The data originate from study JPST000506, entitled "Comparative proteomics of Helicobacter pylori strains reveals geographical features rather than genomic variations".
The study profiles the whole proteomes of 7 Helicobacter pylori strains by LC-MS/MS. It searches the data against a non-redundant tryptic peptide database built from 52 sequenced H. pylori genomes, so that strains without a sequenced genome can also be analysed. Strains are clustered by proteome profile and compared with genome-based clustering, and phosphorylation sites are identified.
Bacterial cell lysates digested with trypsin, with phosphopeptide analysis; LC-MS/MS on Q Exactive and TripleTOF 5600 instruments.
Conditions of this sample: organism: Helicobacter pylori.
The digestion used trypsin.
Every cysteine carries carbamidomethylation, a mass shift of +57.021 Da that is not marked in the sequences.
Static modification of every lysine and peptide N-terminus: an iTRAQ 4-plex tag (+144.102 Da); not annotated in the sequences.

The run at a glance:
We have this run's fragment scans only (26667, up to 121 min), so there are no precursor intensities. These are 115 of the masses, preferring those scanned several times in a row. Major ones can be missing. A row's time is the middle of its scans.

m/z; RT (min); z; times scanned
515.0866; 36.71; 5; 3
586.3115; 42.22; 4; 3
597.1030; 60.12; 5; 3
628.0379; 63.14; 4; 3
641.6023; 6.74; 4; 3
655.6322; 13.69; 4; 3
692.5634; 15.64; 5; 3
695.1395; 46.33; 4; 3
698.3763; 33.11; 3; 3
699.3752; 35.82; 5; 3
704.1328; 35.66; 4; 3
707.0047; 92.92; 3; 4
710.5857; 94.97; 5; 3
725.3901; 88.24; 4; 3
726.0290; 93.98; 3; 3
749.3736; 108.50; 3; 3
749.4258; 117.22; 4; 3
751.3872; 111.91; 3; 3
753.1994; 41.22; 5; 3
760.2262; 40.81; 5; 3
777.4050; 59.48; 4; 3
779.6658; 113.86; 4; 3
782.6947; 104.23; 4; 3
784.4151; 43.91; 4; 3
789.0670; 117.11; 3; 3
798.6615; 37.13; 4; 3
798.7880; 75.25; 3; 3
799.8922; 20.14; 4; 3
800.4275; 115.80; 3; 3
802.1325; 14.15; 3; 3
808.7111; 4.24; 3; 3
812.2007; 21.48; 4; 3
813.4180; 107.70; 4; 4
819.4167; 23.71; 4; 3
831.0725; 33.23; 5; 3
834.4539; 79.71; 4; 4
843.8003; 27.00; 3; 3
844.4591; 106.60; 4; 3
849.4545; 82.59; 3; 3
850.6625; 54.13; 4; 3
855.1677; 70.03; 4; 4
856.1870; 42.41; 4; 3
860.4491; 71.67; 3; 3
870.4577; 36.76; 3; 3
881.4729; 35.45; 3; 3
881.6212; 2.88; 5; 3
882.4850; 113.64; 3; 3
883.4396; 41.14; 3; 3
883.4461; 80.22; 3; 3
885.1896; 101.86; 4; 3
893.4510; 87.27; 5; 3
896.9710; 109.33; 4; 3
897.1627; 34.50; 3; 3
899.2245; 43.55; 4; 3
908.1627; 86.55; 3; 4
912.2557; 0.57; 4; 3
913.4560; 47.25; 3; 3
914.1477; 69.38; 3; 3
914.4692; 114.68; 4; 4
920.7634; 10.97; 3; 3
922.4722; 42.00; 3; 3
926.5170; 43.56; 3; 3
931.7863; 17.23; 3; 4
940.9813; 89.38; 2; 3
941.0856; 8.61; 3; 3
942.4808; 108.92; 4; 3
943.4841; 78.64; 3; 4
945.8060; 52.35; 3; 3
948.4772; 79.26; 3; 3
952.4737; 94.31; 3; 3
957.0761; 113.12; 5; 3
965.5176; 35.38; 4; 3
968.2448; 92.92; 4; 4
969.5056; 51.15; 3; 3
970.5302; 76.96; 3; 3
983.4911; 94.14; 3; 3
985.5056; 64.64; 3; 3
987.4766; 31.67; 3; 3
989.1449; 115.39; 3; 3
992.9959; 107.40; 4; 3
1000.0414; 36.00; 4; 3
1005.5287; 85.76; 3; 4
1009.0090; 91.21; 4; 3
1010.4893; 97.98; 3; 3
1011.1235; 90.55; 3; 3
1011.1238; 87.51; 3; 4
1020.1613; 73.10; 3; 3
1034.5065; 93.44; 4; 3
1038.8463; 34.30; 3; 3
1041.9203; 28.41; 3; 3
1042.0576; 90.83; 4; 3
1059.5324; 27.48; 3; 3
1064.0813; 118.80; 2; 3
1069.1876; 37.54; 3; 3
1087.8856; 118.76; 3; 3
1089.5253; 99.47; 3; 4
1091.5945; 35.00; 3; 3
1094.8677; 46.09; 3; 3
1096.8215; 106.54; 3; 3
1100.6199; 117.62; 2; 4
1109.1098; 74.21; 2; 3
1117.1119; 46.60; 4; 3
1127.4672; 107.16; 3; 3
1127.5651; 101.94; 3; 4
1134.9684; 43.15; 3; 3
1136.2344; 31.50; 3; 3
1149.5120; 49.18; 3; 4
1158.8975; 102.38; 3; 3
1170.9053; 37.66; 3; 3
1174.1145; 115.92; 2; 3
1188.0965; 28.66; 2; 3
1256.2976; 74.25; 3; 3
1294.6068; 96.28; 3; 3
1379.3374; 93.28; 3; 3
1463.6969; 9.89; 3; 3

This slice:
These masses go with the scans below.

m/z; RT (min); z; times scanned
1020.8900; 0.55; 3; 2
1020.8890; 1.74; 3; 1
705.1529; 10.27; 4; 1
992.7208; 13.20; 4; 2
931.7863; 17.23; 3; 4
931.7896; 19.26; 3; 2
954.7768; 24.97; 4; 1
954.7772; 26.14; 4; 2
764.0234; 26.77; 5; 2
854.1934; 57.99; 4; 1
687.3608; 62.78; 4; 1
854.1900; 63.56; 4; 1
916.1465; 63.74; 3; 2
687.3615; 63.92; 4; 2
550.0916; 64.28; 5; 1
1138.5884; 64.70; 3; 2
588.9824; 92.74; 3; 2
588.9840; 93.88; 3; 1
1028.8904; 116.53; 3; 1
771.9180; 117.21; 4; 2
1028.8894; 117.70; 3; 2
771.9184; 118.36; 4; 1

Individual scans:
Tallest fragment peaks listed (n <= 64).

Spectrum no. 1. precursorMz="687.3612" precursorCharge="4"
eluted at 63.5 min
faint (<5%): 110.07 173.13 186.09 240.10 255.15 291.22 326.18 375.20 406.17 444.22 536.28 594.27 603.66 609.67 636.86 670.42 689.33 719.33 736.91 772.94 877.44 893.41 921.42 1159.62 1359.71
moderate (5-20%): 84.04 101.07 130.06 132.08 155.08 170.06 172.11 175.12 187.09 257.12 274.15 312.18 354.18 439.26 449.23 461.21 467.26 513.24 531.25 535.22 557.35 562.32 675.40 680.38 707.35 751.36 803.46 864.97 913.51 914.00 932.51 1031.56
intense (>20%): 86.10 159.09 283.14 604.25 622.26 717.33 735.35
First choice: ETCSLWPGQALSLQVEQLLHHR (99%)
Peak assignments: 175.12 y1; 312.18 y2; 449.23 y3; 562.32 y4; 675.40 y5; 803.46 y6; 932.51 y7; 1031.56 y8; 1159.62 y9; 636.86 y10²⁺; 680.38 y11²⁺; 736.91 y12²⁺; 864.97 y15²⁺; 913.51 y16²⁺; 274.15 b1; 375.20 b2; 535.22 b3; 622.26 b4; 735.35 b5; 921.42 b6; 604.25 b4-H2O; 717.33 b5-H2O; 594.27 a4; 707.35 a5; 155.08 internal PG; 186.09 internal GQ; 257.12 internal GQA; 283.14 internal PGQ; 354.18 internal PGQA; 467.26 internal PGQAL; 84.04 imm(E-H2O); 86.10 imm(L/I); 101.07 imm(Q); 110.07 imm(H); 159.09 imm(W); 914.00 y16²⁺ iso1

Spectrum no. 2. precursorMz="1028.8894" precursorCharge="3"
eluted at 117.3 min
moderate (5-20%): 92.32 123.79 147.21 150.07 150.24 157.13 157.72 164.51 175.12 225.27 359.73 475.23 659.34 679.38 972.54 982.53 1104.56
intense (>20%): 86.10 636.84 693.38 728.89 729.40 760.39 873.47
First choice: FETERPSLPAIALNTDNVVLTAIANDR (90%)
Peak assignments: 175.12 y1; 475.23 y4; 659.34 y6; 760.39 y7; 873.47 y8; 972.54 y9; 1104.56 b8; 636.84 b10²⁺; 693.38 b11²⁺; 728.89 b12²⁺; 982.53 y19-NH3²⁺; 86.10 imm(L/I); 729.40 b12²⁺ iso1

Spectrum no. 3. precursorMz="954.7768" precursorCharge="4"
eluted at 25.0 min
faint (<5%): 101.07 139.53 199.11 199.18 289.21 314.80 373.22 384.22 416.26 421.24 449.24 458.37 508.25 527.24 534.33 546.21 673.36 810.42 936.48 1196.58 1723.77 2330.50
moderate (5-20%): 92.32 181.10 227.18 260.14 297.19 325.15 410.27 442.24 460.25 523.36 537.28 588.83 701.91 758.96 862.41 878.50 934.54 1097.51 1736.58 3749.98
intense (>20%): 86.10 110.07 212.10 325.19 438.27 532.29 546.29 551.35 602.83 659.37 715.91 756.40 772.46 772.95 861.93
First choice: DISPQAPTHILIIPNILIPTVNDVSAEHEQALGR (90%)
Peak assignments: 416.26 y4; 673.36 y6; 810.42 y7; 1097.51 y10; 1196.58 y11; 861.93 y16²⁺; 260.14 b1; 373.22 b2; 460.25 b3; 756.40 b6; 546.29 b9²⁺; 602.83 b10²⁺; 659.37 b11²⁺; 715.91 b12²⁺; 772.46 b13²⁺; 934.54 b16²⁺; 442.24 b3-H2O; 936.48 b8-H2O; 537.28 b9-H2O²⁺; 181.10 internal PT-H2O; 199.11 internal PT; 199.18 internal IL-CO; 212.10 internal PN; 227.18 internal IL; 325.19 internal IPN; 438.27 internal IIPN; 527.24 internal PTVND; 551.35 internal PNILI; 86.10 imm(L/I); 101.07 imm(Q); 110.07 imm(H)

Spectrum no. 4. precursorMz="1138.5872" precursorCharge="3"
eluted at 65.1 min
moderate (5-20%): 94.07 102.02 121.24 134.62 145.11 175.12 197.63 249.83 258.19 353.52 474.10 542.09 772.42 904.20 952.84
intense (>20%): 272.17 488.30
First choice: IVMPPKPDENTAALWQQLADAQSSFDPR (60%); or anything else (40%)
Peak assignments: 175.12 y1; 272.17 y2; 258.19 b1; 488.30 b3

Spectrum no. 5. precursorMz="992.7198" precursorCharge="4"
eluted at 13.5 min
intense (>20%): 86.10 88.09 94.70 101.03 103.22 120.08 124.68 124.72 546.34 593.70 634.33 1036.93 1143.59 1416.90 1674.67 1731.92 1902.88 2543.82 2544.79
First choice: EEGEGMETTDTESVSSASTYTQSLEQLLNSPETK via the M+1 peak (50%); or MEAPGPAQAAAAESNSREVTEDAADWAPALCPSPEAR (15%); or anything else (35%)
The evidence is split between these peptides.
Peak assignments, assuming the first: 1731.92 y14; 86.10 imm(L/I)

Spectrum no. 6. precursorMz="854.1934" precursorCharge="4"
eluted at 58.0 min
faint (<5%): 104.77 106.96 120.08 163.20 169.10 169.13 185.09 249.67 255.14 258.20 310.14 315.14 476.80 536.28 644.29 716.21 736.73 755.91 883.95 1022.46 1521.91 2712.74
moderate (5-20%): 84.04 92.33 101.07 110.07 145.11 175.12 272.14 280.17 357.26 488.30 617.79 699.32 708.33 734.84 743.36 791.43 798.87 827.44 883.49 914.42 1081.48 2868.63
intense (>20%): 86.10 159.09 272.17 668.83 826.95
First choice: IVMPPKPDENTAALWQQLADAQSSFDPR (90%)
Peak assignments: 175.12 y1; 272.17 y2; 708.33 y6; 1022.46 y9; 258.20 b1; 357.26 b2; 488.30 b3; 755.91 b11²⁺; 791.43 b12²⁺; 826.95 b13²⁺; 883.49 b14²⁺; 255.14 y2-NH3; 315.14 internal WQ; 84.04 imm(E-H2O); 86.10 imm(L/I); 101.07 imm(Q); 120.08 imm(F); 159.09 imm(W)

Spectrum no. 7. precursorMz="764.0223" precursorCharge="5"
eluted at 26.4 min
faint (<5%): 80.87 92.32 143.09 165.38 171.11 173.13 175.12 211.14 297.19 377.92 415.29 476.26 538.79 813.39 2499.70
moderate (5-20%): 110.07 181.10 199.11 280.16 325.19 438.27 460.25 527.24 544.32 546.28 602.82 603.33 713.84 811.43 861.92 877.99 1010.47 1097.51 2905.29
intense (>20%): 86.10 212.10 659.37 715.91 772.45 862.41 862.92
Same neutral mass as scan 3, at another charge. The peaks in common include that scan's b3, b9²⁺, b10²⁺, b11²⁺, b12²⁺, b13²⁺ and y16²⁺.
First choice: DISPQAPTHILIIPNILIPTVNDVSAEHEQALGR (90%)
Peak assignments: 175.12 y1; 544.32 y5; 813.39 y15²⁺; 861.92 y16²⁺; 460.25 b3; 546.28 b9²⁺; 602.82 b10²⁺; 659.37 b11²⁺; 715.91 b12²⁺; 772.45 b13²⁺; 877.99 b15²⁺; 171.11 internal LG; 181.10 internal PT-H2O; 199.11 internal PT; 211.14 internal IP; 212.10 internal PN; 325.19 internal IPN; 438.27 internal IIPN; 527.24 internal PTVND; 86.10 imm(L/I); 110.07 imm(H); 862.41 y16²⁺ iso1

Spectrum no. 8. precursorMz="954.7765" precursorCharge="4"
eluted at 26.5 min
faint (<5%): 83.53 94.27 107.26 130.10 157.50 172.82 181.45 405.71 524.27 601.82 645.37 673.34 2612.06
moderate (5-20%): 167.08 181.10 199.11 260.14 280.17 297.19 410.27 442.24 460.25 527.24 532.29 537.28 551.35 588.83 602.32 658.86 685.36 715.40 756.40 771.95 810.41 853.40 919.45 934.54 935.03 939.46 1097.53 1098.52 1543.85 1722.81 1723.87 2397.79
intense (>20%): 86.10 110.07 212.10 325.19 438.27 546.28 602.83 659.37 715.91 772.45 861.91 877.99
Same precursor as scan 3, but 2 min later. The peaks in common include scan 3's b10²⁺, b11²⁺, b12²⁺, b13²⁺, b16²⁺, y7, y10 and y16²⁺.
First choice: DISPQAPTHILIIPNILIPTVNDVSAEHEQALGR (90%)
Peak assignments: 810.41 y7; 405.71 y7²⁺; 939.46 y8; 1097.53 y10; 861.91 y16²⁺; 260.14 b1; 460.25 b3; 685.36 b5; 756.40 b6; 546.28 b9²⁺; 602.83 b10²⁺; 659.37 b11²⁺; 715.91 b12²⁺; 772.45 b13²⁺; 877.99 b15²⁺; 934.54 b16²⁺; 853.40 y16-NH3²⁺; 442.24 b3-H2O; 537.28 b9-H2O²⁺; 181.10 internal PT-H2O; 199.11 internal PT; 212.10 internal PN; 325.19 internal IPN; 438.27 internal IIPN; 551.35 internal PNILI; 86.10 imm(L/I); 110.07 imm(H)

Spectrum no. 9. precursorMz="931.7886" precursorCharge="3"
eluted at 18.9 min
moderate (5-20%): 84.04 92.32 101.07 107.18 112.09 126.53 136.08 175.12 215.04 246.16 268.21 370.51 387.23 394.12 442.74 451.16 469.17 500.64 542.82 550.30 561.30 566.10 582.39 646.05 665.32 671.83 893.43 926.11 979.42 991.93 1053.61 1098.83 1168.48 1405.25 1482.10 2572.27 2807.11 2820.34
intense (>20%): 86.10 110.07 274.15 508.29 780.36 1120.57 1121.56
First choice: EIYDDLQALHTDDPLTWDYVAR (99%)
Peak assignments: 175.12 y1; 246.16 y2; 508.29 y4; 1120.57 y9; 274.15 b1; 387.23 b2; 550.30 b3; 665.32 b4; 780.36 b5; 893.43 b6; 671.83 b10²⁺; 926.11 prec-NH3³⁺; 394.12 internal YDD; 84.04 imm(E-H2O); 86.10 imm(L/I); 101.07 imm(Q); 110.07 imm(H); 136.08 imm(Y)

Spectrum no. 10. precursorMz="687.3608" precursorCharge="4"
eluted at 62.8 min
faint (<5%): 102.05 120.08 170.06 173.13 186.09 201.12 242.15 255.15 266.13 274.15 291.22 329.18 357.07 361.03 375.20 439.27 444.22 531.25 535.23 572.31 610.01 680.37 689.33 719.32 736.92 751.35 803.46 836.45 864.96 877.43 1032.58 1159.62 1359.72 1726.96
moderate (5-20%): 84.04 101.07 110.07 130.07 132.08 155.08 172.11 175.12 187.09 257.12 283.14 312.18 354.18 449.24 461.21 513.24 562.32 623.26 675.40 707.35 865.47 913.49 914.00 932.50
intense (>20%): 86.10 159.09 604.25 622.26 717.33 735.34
Same precursor as scan 1. Recurring here: that scan's y5, y6, y7, y9, y11²⁺, y12²⁺, y15²⁺ and y16²⁺.
First choice: ETCSLWPGQALSLQVEQLLHHR (99%)
Peak assignments: 175.12 y1; 312.18 y2; 449.24 y3; 562.32 y4; 675.40 y5; 803.46 y6; 932.50 y7; 1159.62 y9; 1359.72 y11; 680.37 y11²⁺; 736.92 y12²⁺; 864.96 y15²⁺; 913.49 y16²⁺; 274.15 b1; 375.20 b2; 535.23 b3; 622.26 b4; 735.34 b5; 604.25 b4-H2O; 717.33 b5-H2O; 707.35 a5; 155.08 internal PG; 173.13 internal SL-CO; 186.09 internal GQ; 201.12 internal SL; 242.15 internal LQ; 257.12 internal GQA; 283.14 internal PGQ; 329.18 internal SLQ; 354.18 internal PGQA; 84.04 imm(E-H2O); 86.10 imm(L/I); 101.07 imm(Q); 102.05 imm(E); 110.07 imm(H); 159.09 imm(W); 914.00 y16²⁺ iso1

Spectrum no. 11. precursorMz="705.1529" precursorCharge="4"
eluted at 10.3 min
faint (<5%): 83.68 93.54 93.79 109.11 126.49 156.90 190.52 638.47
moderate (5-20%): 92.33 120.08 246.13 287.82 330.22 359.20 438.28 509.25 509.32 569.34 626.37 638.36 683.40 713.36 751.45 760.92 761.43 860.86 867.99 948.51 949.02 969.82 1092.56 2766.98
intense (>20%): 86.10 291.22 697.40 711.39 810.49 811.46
First choice: DVPIGAIICITVGKPEDIEAFK (99%)
Peak assignments: 291.22 y1; 438.28 y2; 509.32 y3; 638.36 y4; 751.45 y5; 1092.56 y8; 711.39 y10²⁺; 760.92 y11²⁺; 811.46 y12²⁺; 867.99 y13²⁺; 359.20 b2; 569.34 b4; 626.37 b5; 697.40 b6; 810.49 b7; 330.22 internal GK; 86.10 imm(L/I); 120.08 imm(F)

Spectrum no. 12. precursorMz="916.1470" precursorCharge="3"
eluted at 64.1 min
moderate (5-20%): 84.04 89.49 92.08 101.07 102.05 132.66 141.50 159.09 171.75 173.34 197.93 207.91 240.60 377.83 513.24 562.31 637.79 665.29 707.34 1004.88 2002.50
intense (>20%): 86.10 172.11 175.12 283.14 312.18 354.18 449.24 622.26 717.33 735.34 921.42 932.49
Same neutral mass as scan 1, at another charge. Shared peaks include scan 1's b4, b5, b6, y1, y2, y3, y4 and y7.
First choice: ETCSLWPGQALSLQVEQLLHHR (90%)
Peak assignments: 175.12 y1; 312.18 y2; 449.24 y3; 562.31 y4; 932.49 y7; 622.26 b4; 735.34 b5; 921.42 b6; 717.33 b5-H2O; 707.34 a5; 283.14 internal PGQ; 354.18 internal PGQA; 84.04 imm(E-H2O); 86.10 imm(L/I); 101.07 imm(Q); 102.05 imm(E); 159.09 imm(W)

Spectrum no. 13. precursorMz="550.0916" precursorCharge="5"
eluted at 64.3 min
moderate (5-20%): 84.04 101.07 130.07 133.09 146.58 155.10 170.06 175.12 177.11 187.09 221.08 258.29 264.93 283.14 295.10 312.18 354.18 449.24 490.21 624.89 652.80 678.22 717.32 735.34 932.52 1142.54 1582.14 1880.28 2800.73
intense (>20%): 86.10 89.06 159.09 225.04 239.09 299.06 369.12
Same neutral mass as scan 12, at another charge and at about the same time. Shared peaks include scan 12's b5, y1, y2 and y3.
First choice: ETCSLWPGQALSLQVEQLLHHR (60%); or anything else (40%)
Peak assignments: 175.12 y1; 312.18 y2; 449.24 y3; 735.34 b5; 283.14 internal PGQ; 354.18 internal PGQA; 84.04 imm(E-H2O); 86.10 imm(L/I); 101.07 imm(Q); 159.09 imm(W)

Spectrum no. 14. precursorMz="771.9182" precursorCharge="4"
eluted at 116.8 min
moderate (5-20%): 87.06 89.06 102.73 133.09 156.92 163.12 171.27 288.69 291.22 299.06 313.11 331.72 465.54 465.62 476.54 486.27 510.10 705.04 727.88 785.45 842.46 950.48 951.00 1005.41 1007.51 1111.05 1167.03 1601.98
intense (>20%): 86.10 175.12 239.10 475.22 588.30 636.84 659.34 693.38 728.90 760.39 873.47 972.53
The same neutral mass as scan 2, in a different charge state and at about the same time. Shared peaks include scan 2's b11²⁺, b12²⁺, y1, y4, y6, y7, y8 and y9.
First choice: FETERPSLPAIALNTDNVVLTAIANDR (99%)
Peak assignments: 175.12 y1; 475.22 y4; 588.30 y5; 659.34 y6; 760.39 y7; 873.47 y8; 972.53 y9; 636.84 b10²⁺; 693.38 b11²⁺; 728.90 b12²⁺; 785.45 b13²⁺; 842.46 b14²⁺; 1007.51 b17²⁺; 86.10 imm(L/I); 87.06 imm(N)

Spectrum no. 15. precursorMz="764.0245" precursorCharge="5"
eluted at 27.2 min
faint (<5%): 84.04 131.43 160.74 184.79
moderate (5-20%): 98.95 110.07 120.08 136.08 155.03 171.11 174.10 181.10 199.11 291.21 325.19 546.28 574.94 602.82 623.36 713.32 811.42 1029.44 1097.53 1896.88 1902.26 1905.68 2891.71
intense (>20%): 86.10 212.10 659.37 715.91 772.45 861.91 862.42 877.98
The same neutral mass as scan 3, in a different charge state, but 2 min later. Recurring here: that scan's b9²⁺, b10²⁺, b11²⁺, b12²⁺, b13²⁺, y10 and y16²⁺.
First choice: DISPQAPTHILIIPNILIPTVNDVSAEHEQALGR (60%); or anything else (40%)
Peak assignments: 1097.53 y10; 861.91 y16²⁺; 574.94 y16³⁺; 546.28 b9²⁺; 602.82 b10²⁺; 659.37 b11²⁺; 715.91 b12²⁺; 772.45 b13²⁺; 877.98 b15²⁺; 171.11 internal LG; 181.10 internal PT-H2O; 199.11 internal PT; 212.10 internal PN; 325.19 internal IPN; 84.04 imm(E-H2O); 86.10 imm(L/I); 110.07 imm(H); 862.42 y16²⁺ iso1

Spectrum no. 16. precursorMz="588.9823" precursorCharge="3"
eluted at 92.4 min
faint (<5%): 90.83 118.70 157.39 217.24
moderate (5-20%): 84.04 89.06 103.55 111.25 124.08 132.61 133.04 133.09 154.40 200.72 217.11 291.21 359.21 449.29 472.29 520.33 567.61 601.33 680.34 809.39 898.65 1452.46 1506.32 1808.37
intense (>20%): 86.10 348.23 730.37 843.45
First choice: VDLEELIECATGK (99%)
Peak assignments: 291.21 y1; 348.23 y2; 449.29 y3; 520.33 y4; 809.39 y6; 359.21 b2; 472.29 b3; 601.33 b4; 730.37 b5; 843.45 b6; 84.04 imm(E-H2O); 86.10 imm(L/I); 133.04 imm(C(cam))

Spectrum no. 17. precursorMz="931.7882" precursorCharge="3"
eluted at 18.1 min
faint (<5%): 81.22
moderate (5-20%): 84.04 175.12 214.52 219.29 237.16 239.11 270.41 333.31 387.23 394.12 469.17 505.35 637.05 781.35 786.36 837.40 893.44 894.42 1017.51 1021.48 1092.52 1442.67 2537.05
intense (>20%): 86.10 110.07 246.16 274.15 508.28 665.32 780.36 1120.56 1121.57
The same precursor as scan 9. Shared peaks include scan 9's b2, b4, b5, b6, y1, y2, y4 and y9.
First choice: EIYDDLQALHTDDPLTWDYVAR (99%)
Peak assignments: 175.12 y1; 246.16 y2; 508.28 y4; 1120.56 y9; 274.15 b1; 387.23 b2; 665.32 b4; 780.36 b5; 893.44 b6; 1021.48 b7; 1092.52 b8; 837.40 b13²⁺; 786.36 y13-NH3²⁺; 239.11 internal HT; 394.12 internal YDD; 469.17 internal HTDD; 84.04 imm(E-H2O); 86.10 imm(L/I); 110.07 imm(H); 1121.57 y9 iso1

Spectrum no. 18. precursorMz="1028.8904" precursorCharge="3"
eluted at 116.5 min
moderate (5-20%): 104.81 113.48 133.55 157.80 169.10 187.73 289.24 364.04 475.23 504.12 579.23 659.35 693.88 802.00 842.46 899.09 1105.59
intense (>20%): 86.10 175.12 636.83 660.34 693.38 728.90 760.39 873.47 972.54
Same precursor as scan 2. The peaks in common include scan 2's b11²⁺, b12²⁺, y1, y4, y6, y7, y8 and y9.
First choice: FETERPSLPAIALNTDNVVLTAIANDR (90%)
Peak assignments: 175.12 y1; 475.23 y4; 659.35 y6; 760.39 y7; 873.47 y8; 972.54 y9; 636.83 b10²⁺; 693.38 b11²⁺; 728.90 b12²⁺; 842.46 b14²⁺; 169.10 internal PA; 86.10 imm(L/I)

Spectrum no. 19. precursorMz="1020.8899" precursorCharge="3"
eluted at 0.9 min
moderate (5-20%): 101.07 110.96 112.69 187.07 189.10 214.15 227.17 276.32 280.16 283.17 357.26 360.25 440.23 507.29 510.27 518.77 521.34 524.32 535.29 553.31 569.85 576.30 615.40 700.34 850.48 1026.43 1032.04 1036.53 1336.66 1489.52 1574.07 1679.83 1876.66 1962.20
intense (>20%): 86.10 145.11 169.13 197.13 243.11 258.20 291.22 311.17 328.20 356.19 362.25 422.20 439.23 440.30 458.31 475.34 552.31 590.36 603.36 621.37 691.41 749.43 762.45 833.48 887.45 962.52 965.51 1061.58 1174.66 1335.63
First choice: LVTYQTDANGQPVNQILVEAATDIAK (99%)
Peak assignments: 291.22 y1; 362.25 y2; 475.34 y3; 590.36 y4; 691.41 y5; 762.45 y6; 833.48 y7; 962.52 y8; 1061.58 y9; 1174.66 y10; 258.20 b1; 357.26 b2; 458.31 b3; 621.37 b4; 749.43 b5; 850.48 b6; 965.51 b7; 1036.53 b8; 440.30 b3-H2O; 603.36 b4-H2O; 169.13 internal PV-CO; 187.07 internal DA; 197.13 internal PV; 227.17 internal IL; 243.11 internal NQ; 311.17 internal PVN; 356.19 internal NQI; 439.23 internal QPVN; 552.31 internal PVNQI; 86.10 imm(L/I); 101.07 imm(Q)

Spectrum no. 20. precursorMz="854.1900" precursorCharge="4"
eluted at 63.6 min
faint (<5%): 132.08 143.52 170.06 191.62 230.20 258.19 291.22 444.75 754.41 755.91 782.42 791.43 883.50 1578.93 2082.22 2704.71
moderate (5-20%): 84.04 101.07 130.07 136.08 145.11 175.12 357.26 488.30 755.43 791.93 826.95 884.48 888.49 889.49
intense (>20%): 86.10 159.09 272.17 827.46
Same precursor as scan 6, but 6 min later. The peaks in common include scan 6's b2, b3, b11²⁺, b12²⁺, b13²⁺, b14²⁺, y1 and y2.
First choice: IVMPPKPDENTAALWQQLADAQSSFDPR (90%)
Peak assignments: 175.12 y1; 272.17 y2; 258.19 b1; 357.26 b2; 488.30 b3; 755.91 b11²⁺; 791.43 b12²⁺; 826.95 b13²⁺; 883.50 b14²⁺; 782.42 b12-H2O²⁺; 230.20 a1; 84.04 imm(E-H2O); 86.10 imm(L/I); 101.07 imm(Q); 159.09 imm(W); 827.46 b13²⁺ iso1

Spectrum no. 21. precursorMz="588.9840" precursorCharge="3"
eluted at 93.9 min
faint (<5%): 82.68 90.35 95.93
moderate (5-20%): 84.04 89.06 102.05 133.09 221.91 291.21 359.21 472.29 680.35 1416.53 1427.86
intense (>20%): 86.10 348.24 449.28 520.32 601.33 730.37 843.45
The same precursor as scan 16, but 2 min later. Shared peaks include that scan's b3, b4, b5, b6, y1, y2, y3 and y4.
First choice: VDLEELIECATGK (99%)
Peak assignments: 291.21 y1; 348.24 y2; 449.28 y3; 520.32 y4; 680.35 y5; 359.21 b2; 472.29 b3; 601.33 b4; 730.37 b5; 843.45 b6; 84.04 imm(E-H2O); 86.10 imm(L/I); 102.05 imm(E)

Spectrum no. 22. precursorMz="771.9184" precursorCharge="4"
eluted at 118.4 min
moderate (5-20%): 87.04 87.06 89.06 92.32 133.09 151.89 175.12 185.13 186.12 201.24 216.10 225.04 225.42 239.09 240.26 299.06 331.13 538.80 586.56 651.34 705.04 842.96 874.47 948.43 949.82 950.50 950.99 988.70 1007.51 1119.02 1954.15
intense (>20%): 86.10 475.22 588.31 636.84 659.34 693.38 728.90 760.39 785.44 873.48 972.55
Same precursor as scan 14, but 2 min later. Recurring here: that scan's b17²⁺, y1, y4, y5, y6, y7, y8 and y9.
First choice: FETERPSLPAIALNTDNVVLTAIANDR (99%)
Peak assignments: 175.12 y1; 475.22 y4; 588.31 y5; 659.34 y6; 760.39 y7; 873.48 y8; 972.55 y9; 636.84 b10²⁺; 693.38 b11²⁺; 728.90 b12²⁺; 785.44 b13²⁺; 950.50 b16²⁺; 1007.51 b17²⁺; 185.13 internal AI; 216.10 internal NT; 86.10 imm(L/I); 87.06 imm(N); 950.99 b16²⁺ iso1

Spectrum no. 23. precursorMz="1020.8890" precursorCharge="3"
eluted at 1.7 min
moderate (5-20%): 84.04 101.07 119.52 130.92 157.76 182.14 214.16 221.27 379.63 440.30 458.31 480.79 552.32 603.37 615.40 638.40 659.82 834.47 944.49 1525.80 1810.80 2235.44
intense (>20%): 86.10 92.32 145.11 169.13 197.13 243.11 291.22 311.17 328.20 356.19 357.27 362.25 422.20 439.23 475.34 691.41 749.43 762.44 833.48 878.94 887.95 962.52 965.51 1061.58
Same precursor as scan 19. Shared peaks include scan 19's y1, y2, y3, y5, y6, y7, y8 and y9.
First choice: LVTYQTDANGQPVNQILVEAATDIAK (90%)
Peak assignments: 291.22 y1; 362.25 y2; 475.34 y3; 691.41 y5; 762.44 y6; 833.48 y7; 962.52 y8; 1061.58 y9; 357.27 b2; 458.31 b3; 749.43 b5; 965.51 b7; 440.30 b3-H2O; 603.37 b4-H2O; 169.13 internal PV-CO; 197.13 internal PV; 243.11 internal NQ; 311.17 internal PVN; 356.19 internal NQI; 439.23 internal QPVN; 552.32 internal PVNQI; 84.04 imm(E-H2O); 86.10 imm(L/I); 101.07 imm(Q)

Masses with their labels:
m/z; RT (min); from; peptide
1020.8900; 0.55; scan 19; LVTYQTDANGQPVNQILVEAATDIAK
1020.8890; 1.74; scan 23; LVTYQTDANGQPVNQILVEAATDIAK
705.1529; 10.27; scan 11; DVPIGAIICITVGKPEDIEAFK
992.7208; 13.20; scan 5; EEGEGMETTDTESVSSASTYTQSLEQLLNSPETK via the M+1 peak (only a guess)
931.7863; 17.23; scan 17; EIYDDLQALHTDDPLTWDYVAR
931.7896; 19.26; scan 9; EIYDDLQALHTDDPLTWDYVAR
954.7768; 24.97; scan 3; DISPQAPTHILIIPNILIPTVNDVSAEHEQALGR
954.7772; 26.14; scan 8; DISPQAPTHILIIPNILIPTVNDVSAEHEQALGR
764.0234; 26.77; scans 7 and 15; DISPQAPTHILIIPNILIPTVNDVSAEHEQALGR
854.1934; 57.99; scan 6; IVMPPKPDENTAALWQQLADAQSSFDPR
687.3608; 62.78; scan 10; ETCSLWPGQALSLQVEQLLHHR
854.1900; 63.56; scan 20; IVMPPKPDENTAALWQQLADAQSSFDPR
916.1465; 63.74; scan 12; ETCSLWPGQALSLQVEQLLHHR
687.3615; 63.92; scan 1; ETCSLWPGQALSLQVEQLLHHR
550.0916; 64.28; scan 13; ETCSLWPGQALSLQVEQLLHHR (uncertain)
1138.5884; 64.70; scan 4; IVMPPKPDENTAALWQQLADAQSSFDPR (uncertain)
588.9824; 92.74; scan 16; VDLEELIECATGK
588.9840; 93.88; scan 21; VDLEELIECATGK
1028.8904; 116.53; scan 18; FETERPSLPAIALNTDNVVLTAIANDR
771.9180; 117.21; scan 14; FETERPSLPAIALNTDNVVLTAIANDR
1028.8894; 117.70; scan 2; FETERPSLPAIALNTDNVVLTAIANDR
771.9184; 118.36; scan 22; FETERPSLPAIALNTDNVVLTAIANDR